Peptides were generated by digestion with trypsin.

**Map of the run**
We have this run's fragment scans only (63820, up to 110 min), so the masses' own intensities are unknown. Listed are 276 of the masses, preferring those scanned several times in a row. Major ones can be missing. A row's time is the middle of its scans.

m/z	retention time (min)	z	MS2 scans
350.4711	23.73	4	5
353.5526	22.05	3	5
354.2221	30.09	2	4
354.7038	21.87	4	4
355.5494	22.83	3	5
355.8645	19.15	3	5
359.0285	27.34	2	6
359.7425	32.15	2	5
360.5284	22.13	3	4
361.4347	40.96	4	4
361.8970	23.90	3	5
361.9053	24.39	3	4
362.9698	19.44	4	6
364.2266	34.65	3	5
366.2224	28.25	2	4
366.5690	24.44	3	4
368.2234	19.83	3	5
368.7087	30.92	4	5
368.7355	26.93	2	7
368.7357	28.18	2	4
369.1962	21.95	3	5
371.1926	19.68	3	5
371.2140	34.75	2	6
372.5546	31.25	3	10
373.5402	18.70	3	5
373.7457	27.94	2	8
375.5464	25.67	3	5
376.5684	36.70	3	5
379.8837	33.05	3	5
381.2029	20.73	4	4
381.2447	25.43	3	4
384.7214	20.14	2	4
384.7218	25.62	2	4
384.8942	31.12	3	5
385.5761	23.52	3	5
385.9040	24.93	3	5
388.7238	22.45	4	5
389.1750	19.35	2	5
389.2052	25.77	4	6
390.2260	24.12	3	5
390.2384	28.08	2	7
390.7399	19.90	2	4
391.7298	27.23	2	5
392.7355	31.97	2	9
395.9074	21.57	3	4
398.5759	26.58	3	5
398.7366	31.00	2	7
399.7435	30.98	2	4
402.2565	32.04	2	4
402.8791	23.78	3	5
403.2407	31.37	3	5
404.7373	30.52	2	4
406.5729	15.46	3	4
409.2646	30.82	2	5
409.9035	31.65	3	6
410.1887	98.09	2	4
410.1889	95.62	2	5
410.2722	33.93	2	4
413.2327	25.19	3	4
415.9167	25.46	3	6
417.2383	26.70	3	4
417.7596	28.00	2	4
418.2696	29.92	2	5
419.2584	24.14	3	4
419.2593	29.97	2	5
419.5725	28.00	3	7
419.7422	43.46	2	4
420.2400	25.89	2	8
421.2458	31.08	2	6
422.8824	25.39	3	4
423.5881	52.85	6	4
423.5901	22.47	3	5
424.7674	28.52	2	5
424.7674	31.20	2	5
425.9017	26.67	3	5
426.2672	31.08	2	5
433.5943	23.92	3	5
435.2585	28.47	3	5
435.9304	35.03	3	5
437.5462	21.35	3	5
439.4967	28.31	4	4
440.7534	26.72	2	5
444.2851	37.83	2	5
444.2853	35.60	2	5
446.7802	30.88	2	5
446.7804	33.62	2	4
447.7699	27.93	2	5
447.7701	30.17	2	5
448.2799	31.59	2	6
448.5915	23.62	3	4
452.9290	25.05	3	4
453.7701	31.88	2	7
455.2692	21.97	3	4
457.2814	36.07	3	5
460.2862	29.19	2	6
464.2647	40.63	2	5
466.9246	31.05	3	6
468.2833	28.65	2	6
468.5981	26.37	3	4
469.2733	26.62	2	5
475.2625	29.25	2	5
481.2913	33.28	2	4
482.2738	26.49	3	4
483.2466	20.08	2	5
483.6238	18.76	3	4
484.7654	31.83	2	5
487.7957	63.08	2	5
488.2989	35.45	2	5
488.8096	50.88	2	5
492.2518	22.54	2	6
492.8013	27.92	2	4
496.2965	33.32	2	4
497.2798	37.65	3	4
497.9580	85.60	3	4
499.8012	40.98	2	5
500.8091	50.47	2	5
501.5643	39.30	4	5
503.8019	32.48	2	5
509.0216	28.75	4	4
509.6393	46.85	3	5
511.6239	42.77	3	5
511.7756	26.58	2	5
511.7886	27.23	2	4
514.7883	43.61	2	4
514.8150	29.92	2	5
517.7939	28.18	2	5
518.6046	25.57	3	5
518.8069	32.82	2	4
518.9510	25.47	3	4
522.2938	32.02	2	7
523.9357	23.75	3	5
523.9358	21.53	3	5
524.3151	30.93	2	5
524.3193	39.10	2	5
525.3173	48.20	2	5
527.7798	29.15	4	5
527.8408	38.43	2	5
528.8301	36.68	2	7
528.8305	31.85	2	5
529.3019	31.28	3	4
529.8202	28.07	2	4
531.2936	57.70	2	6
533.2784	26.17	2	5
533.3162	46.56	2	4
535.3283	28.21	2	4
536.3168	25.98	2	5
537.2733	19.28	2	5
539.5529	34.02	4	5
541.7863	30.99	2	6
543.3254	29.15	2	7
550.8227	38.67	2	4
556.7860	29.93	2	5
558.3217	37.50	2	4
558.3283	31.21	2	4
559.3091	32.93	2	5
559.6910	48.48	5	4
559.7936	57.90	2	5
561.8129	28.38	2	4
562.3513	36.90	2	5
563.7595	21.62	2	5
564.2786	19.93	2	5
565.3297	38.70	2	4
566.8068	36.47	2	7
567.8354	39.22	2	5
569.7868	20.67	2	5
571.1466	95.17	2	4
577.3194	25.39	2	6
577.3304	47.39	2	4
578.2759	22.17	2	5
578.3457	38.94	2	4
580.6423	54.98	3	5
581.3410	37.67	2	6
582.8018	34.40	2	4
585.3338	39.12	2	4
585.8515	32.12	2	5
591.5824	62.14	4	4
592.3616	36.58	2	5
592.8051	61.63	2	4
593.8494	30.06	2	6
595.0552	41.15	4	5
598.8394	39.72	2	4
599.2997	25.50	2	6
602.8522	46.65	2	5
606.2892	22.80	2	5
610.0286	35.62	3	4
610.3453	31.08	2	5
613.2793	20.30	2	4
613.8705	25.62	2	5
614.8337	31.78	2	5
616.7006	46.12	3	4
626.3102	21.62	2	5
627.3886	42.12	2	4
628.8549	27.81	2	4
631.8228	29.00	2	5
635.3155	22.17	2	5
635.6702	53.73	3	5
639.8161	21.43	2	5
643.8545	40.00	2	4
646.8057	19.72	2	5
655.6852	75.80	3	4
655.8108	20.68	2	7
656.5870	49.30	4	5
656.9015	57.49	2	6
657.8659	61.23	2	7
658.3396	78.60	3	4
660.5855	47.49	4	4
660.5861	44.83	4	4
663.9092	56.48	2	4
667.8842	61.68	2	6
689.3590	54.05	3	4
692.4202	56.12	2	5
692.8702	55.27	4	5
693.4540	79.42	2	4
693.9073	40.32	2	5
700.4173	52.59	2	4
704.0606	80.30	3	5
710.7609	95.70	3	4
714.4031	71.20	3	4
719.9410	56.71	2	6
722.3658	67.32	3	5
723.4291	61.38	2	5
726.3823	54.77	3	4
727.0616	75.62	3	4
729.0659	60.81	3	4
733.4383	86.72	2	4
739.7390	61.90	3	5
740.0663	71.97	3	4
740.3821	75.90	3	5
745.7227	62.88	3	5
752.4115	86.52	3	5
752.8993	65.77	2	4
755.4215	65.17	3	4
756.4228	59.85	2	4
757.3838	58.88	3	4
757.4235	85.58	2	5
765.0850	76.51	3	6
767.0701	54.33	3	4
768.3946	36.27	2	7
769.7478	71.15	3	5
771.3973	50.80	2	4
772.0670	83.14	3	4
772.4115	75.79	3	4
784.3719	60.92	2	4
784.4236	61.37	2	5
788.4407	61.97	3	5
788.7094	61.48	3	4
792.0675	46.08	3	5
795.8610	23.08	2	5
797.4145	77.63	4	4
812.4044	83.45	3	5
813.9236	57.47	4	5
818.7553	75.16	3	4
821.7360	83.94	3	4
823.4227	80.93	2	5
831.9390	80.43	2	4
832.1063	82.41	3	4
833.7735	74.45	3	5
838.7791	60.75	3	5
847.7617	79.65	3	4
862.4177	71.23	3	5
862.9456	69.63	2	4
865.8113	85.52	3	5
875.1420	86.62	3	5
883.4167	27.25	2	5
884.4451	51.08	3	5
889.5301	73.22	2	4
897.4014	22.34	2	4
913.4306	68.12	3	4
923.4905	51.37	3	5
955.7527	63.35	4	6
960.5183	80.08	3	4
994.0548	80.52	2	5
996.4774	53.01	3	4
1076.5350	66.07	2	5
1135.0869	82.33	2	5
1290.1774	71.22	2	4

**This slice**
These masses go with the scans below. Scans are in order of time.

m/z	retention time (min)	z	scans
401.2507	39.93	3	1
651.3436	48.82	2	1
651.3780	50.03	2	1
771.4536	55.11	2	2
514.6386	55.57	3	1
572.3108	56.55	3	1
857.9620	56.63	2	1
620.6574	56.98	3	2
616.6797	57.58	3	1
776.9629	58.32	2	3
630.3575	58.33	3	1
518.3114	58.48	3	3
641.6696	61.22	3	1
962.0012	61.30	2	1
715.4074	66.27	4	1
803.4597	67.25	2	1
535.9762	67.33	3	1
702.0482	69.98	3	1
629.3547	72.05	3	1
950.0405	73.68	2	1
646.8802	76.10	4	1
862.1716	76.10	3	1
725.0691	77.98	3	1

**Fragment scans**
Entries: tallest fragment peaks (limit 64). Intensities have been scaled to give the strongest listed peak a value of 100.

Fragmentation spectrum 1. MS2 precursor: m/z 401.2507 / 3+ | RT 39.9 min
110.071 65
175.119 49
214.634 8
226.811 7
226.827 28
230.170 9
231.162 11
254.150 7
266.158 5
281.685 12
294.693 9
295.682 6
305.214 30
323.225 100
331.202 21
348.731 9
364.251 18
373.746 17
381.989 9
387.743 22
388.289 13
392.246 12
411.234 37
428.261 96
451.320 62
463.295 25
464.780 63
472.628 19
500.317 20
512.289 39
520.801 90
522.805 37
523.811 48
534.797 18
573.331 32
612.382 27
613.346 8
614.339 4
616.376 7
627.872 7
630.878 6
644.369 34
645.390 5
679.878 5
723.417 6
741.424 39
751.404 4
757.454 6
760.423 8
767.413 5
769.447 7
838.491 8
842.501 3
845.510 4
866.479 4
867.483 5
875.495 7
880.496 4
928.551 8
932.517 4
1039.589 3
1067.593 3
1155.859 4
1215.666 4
Fragment assignments: 175.119 is y1, 428.261 is y4, 214.634 is y4^2, 612.382 is y6, 741.424 is y7, 231.162 is b1^2, 295.682 is b2^2, 331.202 is b3^2, 387.743 is b4^2, 928.551 is b6, 464.780 is b6^2, 411.234 is y4-NH3, 723.417 is y7-H2O, 573.331 is b2-NH3, 644.369 is b3-NH3, 757.454 is b4-NH3, 254.150 is int PGV, 305.214 is tag ion
Suggested sequence: [+304.2071]-REAIPGVR
Probability: 98%
Competing matches: none

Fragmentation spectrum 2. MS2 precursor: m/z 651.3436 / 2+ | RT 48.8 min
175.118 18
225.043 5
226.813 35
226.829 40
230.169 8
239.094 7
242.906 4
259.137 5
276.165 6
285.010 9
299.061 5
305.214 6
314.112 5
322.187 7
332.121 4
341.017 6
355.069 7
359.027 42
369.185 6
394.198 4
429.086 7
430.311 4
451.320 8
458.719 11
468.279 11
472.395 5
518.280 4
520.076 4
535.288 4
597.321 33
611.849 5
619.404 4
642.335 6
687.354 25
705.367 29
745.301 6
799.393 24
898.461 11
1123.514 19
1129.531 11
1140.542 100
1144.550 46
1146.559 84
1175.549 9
Fragment assignments: no assignments
Suggested sequence: unassigned

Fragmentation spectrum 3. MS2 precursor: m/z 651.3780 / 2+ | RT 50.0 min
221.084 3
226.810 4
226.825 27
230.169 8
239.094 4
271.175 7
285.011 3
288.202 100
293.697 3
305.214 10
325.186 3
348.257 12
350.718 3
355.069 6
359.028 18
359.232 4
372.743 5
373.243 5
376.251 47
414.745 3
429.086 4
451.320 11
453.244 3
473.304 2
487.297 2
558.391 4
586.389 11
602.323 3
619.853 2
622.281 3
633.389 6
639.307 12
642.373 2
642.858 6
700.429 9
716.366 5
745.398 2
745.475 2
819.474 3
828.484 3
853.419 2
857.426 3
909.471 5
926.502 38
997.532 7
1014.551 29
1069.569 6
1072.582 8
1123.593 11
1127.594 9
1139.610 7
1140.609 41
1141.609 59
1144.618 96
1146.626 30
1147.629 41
Fragment assignments: 288.202 is y2, 602.323 is y5, 716.366 is y6, 926.502 is y8, 376.251 is b1, 473.304 is b2, 586.389 is b3, 700.429 is b4, 828.484 is b5, 1014.551 is b7, 271.175 is y2-NH3, 909.471 is y8-NH3, 997.532 is b7-NH3, 348.257 is a1, 558.391 is a3, 642.373 is precursor-H2O^2, 642.858 is precursor-NH3^2, 325.186 is int PLN, 453.244 is int PLNQ, 639.307 is int PLNQAD, 305.214 is tag ion
Suggested sequence: [+304.2071]-APLNQADLR
Probability: 99%
Competing matches: none

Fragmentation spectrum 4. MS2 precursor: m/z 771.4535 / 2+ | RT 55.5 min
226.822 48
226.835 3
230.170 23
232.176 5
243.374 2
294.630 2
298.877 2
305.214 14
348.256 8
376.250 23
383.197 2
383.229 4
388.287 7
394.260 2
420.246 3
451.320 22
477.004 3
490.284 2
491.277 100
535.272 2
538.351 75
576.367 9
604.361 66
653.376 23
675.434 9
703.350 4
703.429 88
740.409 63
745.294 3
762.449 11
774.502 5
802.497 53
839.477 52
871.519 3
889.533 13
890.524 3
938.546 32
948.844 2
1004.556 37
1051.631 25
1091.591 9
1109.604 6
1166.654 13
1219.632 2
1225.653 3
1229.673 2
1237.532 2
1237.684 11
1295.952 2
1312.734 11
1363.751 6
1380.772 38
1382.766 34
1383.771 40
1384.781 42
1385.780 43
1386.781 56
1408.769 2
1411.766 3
Fragment assignments: 451.320 is y1, 538.351 is y2, 653.376 is y3, 740.409 is y4, 839.477 is y5, 420.246 is y5^2, 938.546 is y6, 1051.631 is y7, 1166.654 is y8, 376.250 is b1, 491.277 is b2, 604.361 is b3, 703.429 is b4, 802.497 is b5, 889.533 is b6, 1004.556 is b7, 1091.591 is b8, 871.519 is b6-H2O, 348.256 is a1, 576.367 is a3, 675.434 is a4, 774.502 is a5, 762.449 is precursor-H2O^2, 305.214 is tag ion
Suggested sequence: [+304.2071]-ADIVVSDSK[+304.2071]
Probability: 99%
Competing matches: none

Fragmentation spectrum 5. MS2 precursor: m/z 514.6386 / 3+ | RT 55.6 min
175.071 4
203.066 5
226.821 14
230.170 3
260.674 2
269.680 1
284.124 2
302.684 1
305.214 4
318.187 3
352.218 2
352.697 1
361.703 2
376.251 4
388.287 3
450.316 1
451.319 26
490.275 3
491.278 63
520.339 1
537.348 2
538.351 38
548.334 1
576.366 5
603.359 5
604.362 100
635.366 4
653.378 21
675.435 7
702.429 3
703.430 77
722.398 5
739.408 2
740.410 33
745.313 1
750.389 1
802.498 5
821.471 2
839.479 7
The same neutral mass as scan 4, at another charge and at about the same time. Shared peaks include that scan's b3, b4, b5, y1, y2, y3, y4 and y5.
Fragment assignments: 451.319 is y1, 538.351 is y2, 269.680 is y2^2, 653.378 is y3, 740.410 is y4, 839.479 is y5, 376.251 is b1, 491.278 is b2, 604.362 is b3, 703.430 is b4, 802.498 is b5, 520.339 is y2-H2O, 260.674 is y2-H2O^2, 635.366 is y3-H2O, 318.187 is y3-H2O^2, 722.398 is y4-H2O, 361.703 is y4-H2O^2, 821.471 is y5-H2O, 576.366 is a3, 675.435 is a4, 175.071 is int SD-CO, 203.066 is int SD, 305.214 is tag ion
Suggested sequence: [+304.2071]-ADIVVSDSK[+304.2071]
Probability: 99%
Competing matches: none

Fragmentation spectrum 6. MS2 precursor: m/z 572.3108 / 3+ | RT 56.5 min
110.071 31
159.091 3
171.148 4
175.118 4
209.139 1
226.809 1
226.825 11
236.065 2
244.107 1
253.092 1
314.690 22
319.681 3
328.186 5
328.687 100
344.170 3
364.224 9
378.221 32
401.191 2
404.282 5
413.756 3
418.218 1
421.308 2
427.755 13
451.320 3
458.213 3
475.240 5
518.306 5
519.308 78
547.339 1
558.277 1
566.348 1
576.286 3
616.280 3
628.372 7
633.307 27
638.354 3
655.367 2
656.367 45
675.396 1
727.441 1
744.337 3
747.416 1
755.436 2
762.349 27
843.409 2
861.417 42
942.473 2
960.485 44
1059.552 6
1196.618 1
Fragment assignments: 175.118 is y1, 418.218 is y3, 475.240 is y4, 576.286 is y5, 633.307 is y6, 762.349 is y7, 861.417 is y8, 960.485 is y9, 1059.552 is y10, 1196.618 is y11, 404.282 is b1, 519.308 is b2, 656.367 is b3, 328.687 is b3^2, 755.436 is b4, 378.221 is b4^2, 427.755 is b5^2, 344.170 is y2-NH3, 401.191 is y3-NH3, 458.213 is y4-NH3, 558.277 is y5-H2O, 616.280 is y6-NH3, 744.337 is y7-H2O, 843.409 is y8-H2O, 942.473 is y9-H2O, 638.354 is b3-H2O, 319.681 is b3-H2O^2, 628.372 is a3, 727.441 is a4, 244.107 is int GW, 253.092 is int DH, 328.186 is int VVE, 110.071 is imm H, 159.091 is imm W
Suggested sequence: [+304.2071]-VDHVVVEGTGGWR
Probability: 99%
Competing matches: none

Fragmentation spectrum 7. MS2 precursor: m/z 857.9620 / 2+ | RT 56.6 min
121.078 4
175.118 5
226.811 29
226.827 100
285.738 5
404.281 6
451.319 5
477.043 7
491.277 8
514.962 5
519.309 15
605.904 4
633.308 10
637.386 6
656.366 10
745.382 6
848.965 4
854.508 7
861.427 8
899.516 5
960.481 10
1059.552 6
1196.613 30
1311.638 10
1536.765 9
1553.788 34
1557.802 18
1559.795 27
Same neutral mass as scan 6, at another charge and at about the same time. The peaks in common include scan 6's b1, b2, b3, y1, y6, y9, y10 and y11.
Fragment assignments: 175.118 is y1, 633.308 is y6, 960.481 is y9, 1059.552 is y10, 1196.613 is y11, 1311.638 is y12, 404.281 is b1, 519.309 is b2, 656.366 is b3, 854.508 is b5
Suggested sequence: [+304.2071]-VDHVVVEGTGGWR
Probability: 99%
Competing matches: none

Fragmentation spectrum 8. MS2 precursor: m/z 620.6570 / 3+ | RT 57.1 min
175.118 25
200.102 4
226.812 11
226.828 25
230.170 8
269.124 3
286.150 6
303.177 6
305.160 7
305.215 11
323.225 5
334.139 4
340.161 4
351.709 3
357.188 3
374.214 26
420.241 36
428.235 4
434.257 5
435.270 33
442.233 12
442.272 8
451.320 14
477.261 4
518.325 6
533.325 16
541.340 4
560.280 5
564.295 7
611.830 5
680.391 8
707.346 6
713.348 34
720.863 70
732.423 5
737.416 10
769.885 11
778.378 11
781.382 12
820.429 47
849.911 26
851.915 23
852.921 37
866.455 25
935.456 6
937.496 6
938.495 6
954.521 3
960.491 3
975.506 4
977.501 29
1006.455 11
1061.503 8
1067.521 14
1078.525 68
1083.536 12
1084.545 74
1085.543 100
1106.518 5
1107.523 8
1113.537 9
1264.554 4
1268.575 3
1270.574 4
Fragment assignments: 175.118 is y1, 435.270 is y3, 781.382 is y7, 977.501 is y9, 720.863 is y13^2, 420.241 is b1, 477.261 is b2, 564.295 is b3, 442.233 is b5^2, 713.348 is b11^2, 769.885 is b12^2, 305.160 is y2-NH3, 305.215 is tag ion
Suggested sequence: [+304.2071]-N[+0.9840]GSYRPVGSSDLFR
Probability: 99%
Competing matches: none

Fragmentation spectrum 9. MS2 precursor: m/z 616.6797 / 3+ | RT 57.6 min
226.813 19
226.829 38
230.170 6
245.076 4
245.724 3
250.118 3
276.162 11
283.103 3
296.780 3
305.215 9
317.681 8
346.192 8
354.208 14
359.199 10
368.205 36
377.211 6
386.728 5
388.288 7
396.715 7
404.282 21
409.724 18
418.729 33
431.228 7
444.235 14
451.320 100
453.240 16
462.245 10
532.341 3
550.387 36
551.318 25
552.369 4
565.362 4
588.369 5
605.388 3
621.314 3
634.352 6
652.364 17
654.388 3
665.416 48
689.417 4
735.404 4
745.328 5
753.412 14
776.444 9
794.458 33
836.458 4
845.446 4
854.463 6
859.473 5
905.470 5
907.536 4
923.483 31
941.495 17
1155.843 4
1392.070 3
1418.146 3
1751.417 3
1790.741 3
Fragment assignments: 451.320 is y1, 550.387 is y2, 665.416 is y3, 794.458 is y4, 907.536 is y5, 404.282 is b1, 551.318 is b2, 652.364 is b3, 753.412 is b4, 854.463 is b5, 941.495 is b6, 776.444 is y4-H2O, 588.369 is b3-CH4SO, 634.352 is b3-H2O, 689.417 is b4-CH4SO, 735.404 is b4-H2O, 836.458 is b5-H2O, 923.483 is b6-H2O, 245.076 is int ED, 305.215 is tag ion
Suggested sequence: [+304.2071]-VM[+15.9949]TTTSIEDVK[+304.2071]
Probability: 99%
Competing matches: none

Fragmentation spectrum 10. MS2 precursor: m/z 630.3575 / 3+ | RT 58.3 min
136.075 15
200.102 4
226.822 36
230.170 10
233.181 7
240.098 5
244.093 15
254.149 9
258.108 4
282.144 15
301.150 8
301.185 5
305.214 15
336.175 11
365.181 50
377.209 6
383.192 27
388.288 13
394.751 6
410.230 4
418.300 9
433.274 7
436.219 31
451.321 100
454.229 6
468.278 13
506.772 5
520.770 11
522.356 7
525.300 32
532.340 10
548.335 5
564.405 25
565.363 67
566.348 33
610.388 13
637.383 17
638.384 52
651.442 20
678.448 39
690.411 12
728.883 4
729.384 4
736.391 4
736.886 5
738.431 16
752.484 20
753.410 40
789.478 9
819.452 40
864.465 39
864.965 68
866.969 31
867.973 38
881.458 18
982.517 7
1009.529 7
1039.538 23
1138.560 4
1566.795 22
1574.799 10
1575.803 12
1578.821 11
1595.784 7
Fragment assignments: no assignments
Suggested sequence: unknown

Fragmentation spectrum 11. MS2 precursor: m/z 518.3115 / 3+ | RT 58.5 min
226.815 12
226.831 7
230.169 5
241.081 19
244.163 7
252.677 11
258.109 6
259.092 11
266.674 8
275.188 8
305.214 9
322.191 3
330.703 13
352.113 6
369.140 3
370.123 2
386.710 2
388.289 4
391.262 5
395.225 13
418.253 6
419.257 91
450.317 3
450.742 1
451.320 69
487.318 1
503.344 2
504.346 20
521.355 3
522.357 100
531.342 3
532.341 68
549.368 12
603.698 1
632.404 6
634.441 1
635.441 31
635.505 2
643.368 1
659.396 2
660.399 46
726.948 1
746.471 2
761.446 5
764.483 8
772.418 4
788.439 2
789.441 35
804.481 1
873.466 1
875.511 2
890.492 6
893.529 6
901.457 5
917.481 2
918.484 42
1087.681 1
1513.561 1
Fragment assignments: 451.320 is y1, 522.357 is y2, 635.441 is y3, 764.483 is y4, 893.529 is y5, 419.257 is b1, 532.341 is b2, 660.399 is b3, 789.441 is b4, 918.484 is b5, 746.471 is y4-H2O, 875.511 is y5-H2O, 643.368 is b3-NH3, 772.418 is b4-NH3, 901.457 is b5-NH3, 391.262 is a1, 504.346 is a2, 632.404 is a3, 761.446 is a4, 890.492 is a5, 241.081 is int EE-H2O, 258.109 is int QE, 259.092 is int EE, 305.214 is tag ion
Suggested sequence: [+304.2071]-NIQEELAK[+304.2071]
Probability: 99%
Competing matches: none

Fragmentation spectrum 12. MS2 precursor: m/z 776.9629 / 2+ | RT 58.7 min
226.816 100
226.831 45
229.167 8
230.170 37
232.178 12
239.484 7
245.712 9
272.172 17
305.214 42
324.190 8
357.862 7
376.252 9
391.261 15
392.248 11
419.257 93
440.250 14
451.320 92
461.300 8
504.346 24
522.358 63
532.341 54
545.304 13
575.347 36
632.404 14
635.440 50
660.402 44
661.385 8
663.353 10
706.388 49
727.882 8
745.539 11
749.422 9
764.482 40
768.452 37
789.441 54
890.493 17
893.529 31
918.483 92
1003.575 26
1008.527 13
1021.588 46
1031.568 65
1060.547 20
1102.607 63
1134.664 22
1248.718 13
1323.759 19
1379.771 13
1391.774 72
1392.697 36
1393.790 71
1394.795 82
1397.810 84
Same neutral mass as scan 11, at another charge and at about the same time. Shared peaks include scan 11's b3, b4, b5, y1, y2, y3, y4 and y5.
Fragment assignments: 451.320 is y1, 522.358 is y2, 635.440 is y3, 764.482 is y4, 893.529 is y5, 1021.588 is y6, 1134.664 is y7, 419.257 is b1, 532.341 is b2, 660.402 is b3, 789.441 is b4, 918.483 is b5, 1031.568 is b6, 1102.607 is b7, 1003.575 is y6-H2O, 391.261 is a1, 504.346 is a2, 632.404 is a3, 890.493 is a5, 768.452 is precursor-NH3^2, 305.214 is tag ion
Suggested sequence: [+304.2071]-NIQEELAK[+304.2071]
Probability: 99%
Competing matches: none

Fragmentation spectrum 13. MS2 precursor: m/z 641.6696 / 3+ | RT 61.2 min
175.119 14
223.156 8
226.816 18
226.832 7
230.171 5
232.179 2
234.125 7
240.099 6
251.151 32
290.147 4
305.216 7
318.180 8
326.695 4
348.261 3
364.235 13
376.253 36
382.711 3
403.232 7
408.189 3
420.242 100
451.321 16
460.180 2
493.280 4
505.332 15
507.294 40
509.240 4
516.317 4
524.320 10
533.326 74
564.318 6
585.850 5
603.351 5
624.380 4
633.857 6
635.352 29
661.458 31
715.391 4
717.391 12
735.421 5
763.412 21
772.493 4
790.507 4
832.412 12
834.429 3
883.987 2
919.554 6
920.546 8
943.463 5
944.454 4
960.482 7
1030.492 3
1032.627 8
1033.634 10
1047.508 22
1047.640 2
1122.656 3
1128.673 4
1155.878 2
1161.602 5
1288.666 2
Fragment assignments: 175.119 is y1, 290.147 is y2, 403.232 is y3, 516.317 is y4, 603.351 is y5, 717.391 is y6, 832.412 is y7, 960.482 is y8, 1047.508 is y9, 1288.666 is y11, 376.253 is b1, 507.294 is b2, 635.352 is b3, 763.412 is b4, 943.463 is y8-NH3, 1030.492 is y9-NH3, 348.261 is a1, 735.421 is a4, 305.216 is tag ion
Suggested sequence: [+304.2071]-AMQQLSQDNSIIDR
Probability: 99%
Competing matches: none

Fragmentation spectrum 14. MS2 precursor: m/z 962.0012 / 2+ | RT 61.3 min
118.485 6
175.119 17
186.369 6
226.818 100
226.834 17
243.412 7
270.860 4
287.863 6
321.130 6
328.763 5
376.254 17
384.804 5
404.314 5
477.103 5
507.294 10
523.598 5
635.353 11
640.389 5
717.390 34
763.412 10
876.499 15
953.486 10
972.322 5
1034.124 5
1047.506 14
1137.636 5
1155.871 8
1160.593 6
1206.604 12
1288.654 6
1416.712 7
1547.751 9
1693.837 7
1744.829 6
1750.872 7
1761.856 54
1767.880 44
The same neutral mass as scan 13, at another charge and at about the same time. Shared peaks include scan 13's b1, b2, b3, b4, y1, y6, y9 and y11.
Fragment assignments: 175.119 is y1, 717.390 is y6, 1047.506 is y9, 1160.593 is y10, 1288.654 is y11, 1416.712 is y12, 1547.751 is y13, 376.254 is b1, 507.294 is b2, 635.353 is b3, 763.412 is b4, 876.499 is b5, 1206.604 is b8, 953.486 is precursor-NH3^2
Suggested sequence: [+304.2071]-AMQQLSQDNSIIDR
Probability: 99%
Competing matches: none

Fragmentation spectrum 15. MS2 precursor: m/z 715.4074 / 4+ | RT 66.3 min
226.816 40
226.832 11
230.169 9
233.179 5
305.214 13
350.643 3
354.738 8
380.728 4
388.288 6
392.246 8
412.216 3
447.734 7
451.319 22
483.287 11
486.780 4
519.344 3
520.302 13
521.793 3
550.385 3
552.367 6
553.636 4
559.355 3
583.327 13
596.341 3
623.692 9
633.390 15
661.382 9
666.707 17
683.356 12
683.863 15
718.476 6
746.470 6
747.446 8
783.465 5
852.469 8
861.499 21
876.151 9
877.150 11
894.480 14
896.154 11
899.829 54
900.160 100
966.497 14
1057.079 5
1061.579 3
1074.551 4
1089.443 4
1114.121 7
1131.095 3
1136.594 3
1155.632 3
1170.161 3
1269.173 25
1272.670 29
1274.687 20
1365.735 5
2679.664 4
Fragment assignments: 451.319 is y1, 552.367 is y2, 354.738 is y3^2, 483.287 is y5^2, 583.327 is y7^2, 1365.735 is y9, 623.692 is y11^3, 666.707 is y12^3, 1057.079 is y13^2, 1170.161 is y15^2, 392.246 is b1, 520.302 is b2, 633.390 is b3, 746.470 is b4, 861.499 is b5, 1061.579 is b7, 747.446 is b8^2, 718.476 is a4, 305.214 is tag ion
Suggested sequence: [+304.2071]-SQILDEAK[+304.2071]AEAEQERTK[+304.2071]
Probability: 99%
Competing matches: none

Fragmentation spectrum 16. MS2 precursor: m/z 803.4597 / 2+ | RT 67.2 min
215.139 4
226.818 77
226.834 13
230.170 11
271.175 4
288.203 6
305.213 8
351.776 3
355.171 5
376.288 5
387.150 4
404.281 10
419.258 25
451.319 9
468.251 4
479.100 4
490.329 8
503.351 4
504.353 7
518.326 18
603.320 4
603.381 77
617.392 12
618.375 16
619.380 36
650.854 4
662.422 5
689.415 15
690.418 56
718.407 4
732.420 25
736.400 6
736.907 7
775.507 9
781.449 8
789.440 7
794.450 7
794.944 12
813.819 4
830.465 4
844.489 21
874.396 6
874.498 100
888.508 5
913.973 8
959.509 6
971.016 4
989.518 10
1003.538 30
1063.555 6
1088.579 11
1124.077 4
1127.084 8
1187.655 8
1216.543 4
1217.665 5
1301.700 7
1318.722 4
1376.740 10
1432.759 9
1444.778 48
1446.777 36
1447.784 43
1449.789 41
Fragment assignments: 288.203 is y2, 603.381 is y5, 718.407 is y6, 874.498 is y8, 989.518 is y9, 1088.579 is y10, 1187.655 is y11, 419.258 is b1, 518.326 is b2, 617.392 is b3, 732.420 is b4, 789.440 is b5, 888.508 is b6, 1003.538 is b7, 1217.665 is b9, 1318.722 is b10, 271.175 is y2-NH3, 1301.700 is b10-NH3, 490.329 is a2, 794.450 is precursor-H2O^2, 794.944 is precursor-NH3^2, 387.150 is int DGVD, 305.213 is tag ion
Suggested sequence: [+304.2071]-NVVDGVDITTIR
Probability: 99%
Competing matches: none

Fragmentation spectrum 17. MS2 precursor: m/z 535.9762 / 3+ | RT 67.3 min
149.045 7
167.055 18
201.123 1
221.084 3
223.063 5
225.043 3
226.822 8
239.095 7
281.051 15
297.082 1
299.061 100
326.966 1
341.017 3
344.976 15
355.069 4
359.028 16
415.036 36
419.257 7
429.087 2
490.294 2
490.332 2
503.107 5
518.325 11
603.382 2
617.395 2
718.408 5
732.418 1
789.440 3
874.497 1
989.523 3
Same neutral mass as scan 16, at another charge and at about the same time. Shared peaks include scan 16's b2, b3, b4, b5, y5, y6, y8 and y9.
Fragment assignments: 490.294 is y4, 603.382 is y5, 718.408 is y6, 874.497 is y8, 989.523 is y9, 419.257 is b1, 518.325 is b2, 617.395 is b3, 732.418 is b4, 789.440 is b5, 490.332 is a2
Suggested sequence: [+304.2071]-NVVDGVDITTIR
Probability: 90%
Competing matches: none

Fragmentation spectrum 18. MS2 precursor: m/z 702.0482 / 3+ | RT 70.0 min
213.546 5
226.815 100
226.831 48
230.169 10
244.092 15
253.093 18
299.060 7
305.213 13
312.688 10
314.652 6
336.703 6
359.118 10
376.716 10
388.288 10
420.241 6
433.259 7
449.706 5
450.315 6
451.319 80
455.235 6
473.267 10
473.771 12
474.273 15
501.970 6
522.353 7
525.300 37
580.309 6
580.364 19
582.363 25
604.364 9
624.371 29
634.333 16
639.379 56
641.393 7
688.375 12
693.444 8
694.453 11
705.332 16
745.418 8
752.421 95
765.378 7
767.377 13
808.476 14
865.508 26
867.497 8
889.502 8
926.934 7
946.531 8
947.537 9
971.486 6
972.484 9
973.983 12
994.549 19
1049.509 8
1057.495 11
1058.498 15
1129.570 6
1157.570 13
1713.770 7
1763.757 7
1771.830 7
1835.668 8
Fragment assignments: 451.319 is y1, 582.363 is y2, 639.379 is y3, 867.497 is y5, 525.300 is b2, 624.371 is b3, 752.421 is b4, 865.508 is b5, 994.549 is b6, 359.118 is int NED, 305.213 is tag ion
Suggested sequence: [+304.2071]-GYVQIENEDLGMK[+304.2071]
Probability: 99%
Competing matches: none
Further peaks fit a co-eluting peptide: [+304.2071]-DVDMFSGVHDIEK[+304.2071] (3+, m/z 700.70): 580.364 is y2, 634.333 is b3, 693.444 is y3, 765.378 is b4, 808.476 is y4

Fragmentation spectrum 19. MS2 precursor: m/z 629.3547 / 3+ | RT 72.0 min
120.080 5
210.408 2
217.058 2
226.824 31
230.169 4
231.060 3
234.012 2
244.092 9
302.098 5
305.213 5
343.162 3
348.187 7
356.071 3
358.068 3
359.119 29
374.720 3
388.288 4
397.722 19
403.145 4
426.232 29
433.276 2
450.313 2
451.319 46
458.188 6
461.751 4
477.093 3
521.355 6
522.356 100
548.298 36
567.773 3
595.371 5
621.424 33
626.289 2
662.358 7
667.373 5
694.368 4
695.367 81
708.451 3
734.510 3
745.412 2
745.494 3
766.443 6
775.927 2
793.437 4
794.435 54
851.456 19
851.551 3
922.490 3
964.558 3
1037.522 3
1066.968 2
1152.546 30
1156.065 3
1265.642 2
Fragment assignments: 451.319 is y1, 522.356 is y2, 621.424 is y3, 734.510 is y4, 964.558 is y6, 433.276 is b2, 548.298 is b3, 695.367 is b4, 794.435 is b5, 851.456 is b6, 922.490 is b7, 1037.522 is b8, 1152.546 is b9, 1265.642 is b10, 667.373 is a4, 766.443 is a5, 231.060 is int DD, 244.092 is int GAD, 302.098 is int ADD, 343.162 is int VGAD, 359.119 is int GADD, 120.080 is imm F, 305.213 is tag ion
Suggested sequence: [+304.2071]-GADFVGADDLVAK[+304.2071]
Probability: 99%
Competing matches: none

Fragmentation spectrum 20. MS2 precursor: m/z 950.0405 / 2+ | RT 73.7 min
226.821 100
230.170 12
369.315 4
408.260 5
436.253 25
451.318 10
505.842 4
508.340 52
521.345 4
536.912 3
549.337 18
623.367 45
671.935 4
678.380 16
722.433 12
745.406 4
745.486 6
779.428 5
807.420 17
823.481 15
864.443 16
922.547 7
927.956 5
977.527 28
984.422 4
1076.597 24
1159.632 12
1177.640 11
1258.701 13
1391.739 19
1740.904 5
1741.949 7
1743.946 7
Fragment assignments: 451.318 is y1, 508.340 is y2, 623.367 is y3, 722.433 is y4, 823.481 is y5, 922.547 is y6, 436.253 is b1, 549.337 is b2, 678.380 is b3, 807.420 is b4, 864.443 is b5, 977.527 is b6, 1076.597 is b7, 1177.640 is b8, 1391.739 is b10, 1159.632 is b8-H2O, 1258.701 is b9-H2O, 408.260 is a1, 521.345 is a2, 779.428 is a4
Suggested sequence: [+304.2071]-MIEEGLVTVN[+0.9840]GK[+304.2071]
Probability: 99%
Competing matches: none

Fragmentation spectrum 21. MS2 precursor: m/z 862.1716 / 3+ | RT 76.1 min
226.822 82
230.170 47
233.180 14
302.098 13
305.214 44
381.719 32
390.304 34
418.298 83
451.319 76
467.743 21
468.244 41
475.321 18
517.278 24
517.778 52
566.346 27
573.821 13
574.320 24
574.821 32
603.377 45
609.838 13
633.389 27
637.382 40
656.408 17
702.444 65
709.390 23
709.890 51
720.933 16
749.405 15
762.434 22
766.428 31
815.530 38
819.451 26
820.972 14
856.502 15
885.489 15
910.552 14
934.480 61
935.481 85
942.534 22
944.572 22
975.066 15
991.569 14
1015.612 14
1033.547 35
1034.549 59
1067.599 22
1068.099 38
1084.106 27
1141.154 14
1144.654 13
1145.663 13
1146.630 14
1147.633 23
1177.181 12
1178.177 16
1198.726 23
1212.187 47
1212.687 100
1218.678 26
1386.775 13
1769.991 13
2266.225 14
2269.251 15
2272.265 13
Fragment assignments: 451.319 is y1, 566.346 is y2, 637.382 is y3, 766.428 is y4, 1198.726 is y5, 656.408 is y6^2, 720.933 is y7^2, 820.972 is y9^2, 1769.991 is y10, 885.489 is y10^2, 991.569 is y12^2, 1084.106 is y14^2, 418.298 is b1, 475.321 is b2, 603.377 is b3, 702.444 is b4, 815.530 is b5, 944.572 is b6, 1015.612 is b7, 1144.654 is b8, 1386.775 is b10, 1067.599 is b14^2, 749.405 is y4-NH3, 390.304 is a1, 856.502 is precursor-NH3^3, 633.389 is int K[+304.2071]EA, 305.214 is tag ion, 1068.099 is b14^2 13C, 1145.663 is b8 13C
Suggested sequence: [+304.2071]-IGQVIEAEEIK[+304.2071]EADK[+304.2071]
Probability: 99%
Competing matches: none

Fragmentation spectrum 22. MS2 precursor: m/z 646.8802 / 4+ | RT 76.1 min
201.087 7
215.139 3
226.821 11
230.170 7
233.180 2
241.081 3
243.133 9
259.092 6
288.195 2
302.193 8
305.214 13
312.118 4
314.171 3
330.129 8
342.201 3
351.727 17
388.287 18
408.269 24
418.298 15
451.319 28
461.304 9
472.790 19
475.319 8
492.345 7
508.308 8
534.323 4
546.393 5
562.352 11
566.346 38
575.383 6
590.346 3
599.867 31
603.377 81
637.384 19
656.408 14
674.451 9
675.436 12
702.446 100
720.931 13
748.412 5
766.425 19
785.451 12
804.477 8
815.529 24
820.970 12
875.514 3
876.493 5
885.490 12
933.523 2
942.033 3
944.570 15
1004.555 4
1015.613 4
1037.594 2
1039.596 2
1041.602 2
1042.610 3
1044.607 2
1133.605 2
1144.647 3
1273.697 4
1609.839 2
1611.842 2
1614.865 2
The same neutral mass as scan 21, in a different charge state and at about the same time. Shared peaks include scan 21's y1, y2, y3, y4, y6^2, y7^2, y9^2 and y10^2.
Fragment assignments: 451.319 is y1, 566.346 is y2, 637.384 is y3, 766.425 is y4, 599.867 is y5^2, 656.408 is y6^2, 720.931 is y7^2, 785.451 is y8^2, 820.970 is y9^2, 885.490 is y10^2, 942.033 is y11^2, 418.298 is b1, 475.319 is b2, 603.377 is b3, 702.446 is b4, 815.529 is b5, 944.570 is b6, 1015.613 is b7, 1144.647 is b8, 1273.697 is b9, 748.412 is y4-H2O, 876.493 is y10-H2O^2, 933.523 is y11-NH3^2, 575.383 is a3, 674.451 is a4, 201.087 is int EA, 215.139 is int IE-CO, 241.081 is int EE-H2O, 243.133 is int IE, 259.092 is int EE, 312.118 is int EAE-H2O, 314.171 is int IEA, 330.129 is int EAE, 342.201 is int VIE, 546.393 is int IK[+304.2071], 562.352 is int K[+304.2071]E, 675.436 is int EIK[+304.2071], 804.477 is int EEIK[+304.2071], 305.214 is tag ion
Suggested sequence: [+304.2071]-IGQVIEAEEIK[+304.2071]EADK[+304.2071]
Probability: 99%
Competing matches: none

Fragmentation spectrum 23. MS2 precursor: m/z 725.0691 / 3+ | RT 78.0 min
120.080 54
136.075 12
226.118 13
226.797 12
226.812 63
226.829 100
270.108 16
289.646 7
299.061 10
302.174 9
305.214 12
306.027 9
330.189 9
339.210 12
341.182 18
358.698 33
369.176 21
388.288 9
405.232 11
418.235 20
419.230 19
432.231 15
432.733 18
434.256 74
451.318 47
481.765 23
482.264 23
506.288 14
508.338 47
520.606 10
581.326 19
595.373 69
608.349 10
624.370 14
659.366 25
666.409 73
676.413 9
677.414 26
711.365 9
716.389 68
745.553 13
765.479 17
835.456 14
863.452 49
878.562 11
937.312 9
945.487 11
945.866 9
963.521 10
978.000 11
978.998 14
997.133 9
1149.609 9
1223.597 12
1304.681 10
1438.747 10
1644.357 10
Fragment assignments: no assignments
Suggested sequence: unidentified

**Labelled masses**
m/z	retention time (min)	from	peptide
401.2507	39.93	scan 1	[+304.2071]-REAIPGVR
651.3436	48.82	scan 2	no label
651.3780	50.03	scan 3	[+304.2071]-APLNQADLR
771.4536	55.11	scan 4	[+304.2071]-ADIVVSDSK[+304.2071]
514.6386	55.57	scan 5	[+304.2071]-ADIVVSDSK[+304.2071]
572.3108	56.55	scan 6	[+304.2071]-VDHVVVEGTGGWR
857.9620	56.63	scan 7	[+304.2071]-VDHVVVEGTGGWR
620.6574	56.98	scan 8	[+304.2071]-N[+0.9840]GSYRPVGSSDLFR
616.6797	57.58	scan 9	[+304.2071]-VM[+15.9949]TTTSIEDVK[+304.2071]
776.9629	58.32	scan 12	[+304.2071]-NIQEELAK[+304.2071]
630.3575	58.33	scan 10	no label
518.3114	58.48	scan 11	[+304.2071]-NIQEELAK[+304.2071]
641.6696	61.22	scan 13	[+304.2071]-AMQQLSQDNSIIDR
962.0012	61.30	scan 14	[+304.2071]-AMQQLSQDNSIIDR
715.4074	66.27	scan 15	[+304.2071]-SQILDEAK[+304.2071]AEAEQERTK[+304.2071]
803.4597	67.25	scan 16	[+304.2071]-NVVDGVDITTIR
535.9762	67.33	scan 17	[+304.2071]-NVVDGVDITTIR
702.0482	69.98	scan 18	[+304.2071]-GYVQIENEDLGMK[+304.2071]
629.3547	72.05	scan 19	[+304.2071]-GADFVGADDLVAK[+304.2071]
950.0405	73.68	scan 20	[+304.2071]-MIEEGLVTVN[+0.9840]GK[+304.2071]
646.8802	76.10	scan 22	[+304.2071]-IGQVIEAEEIK[+304.2071]EADK[+304.2071]
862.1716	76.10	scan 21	[+304.2071]-IGQVIEAEEIK[+304.2071]EADK[+304.2071]
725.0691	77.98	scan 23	no label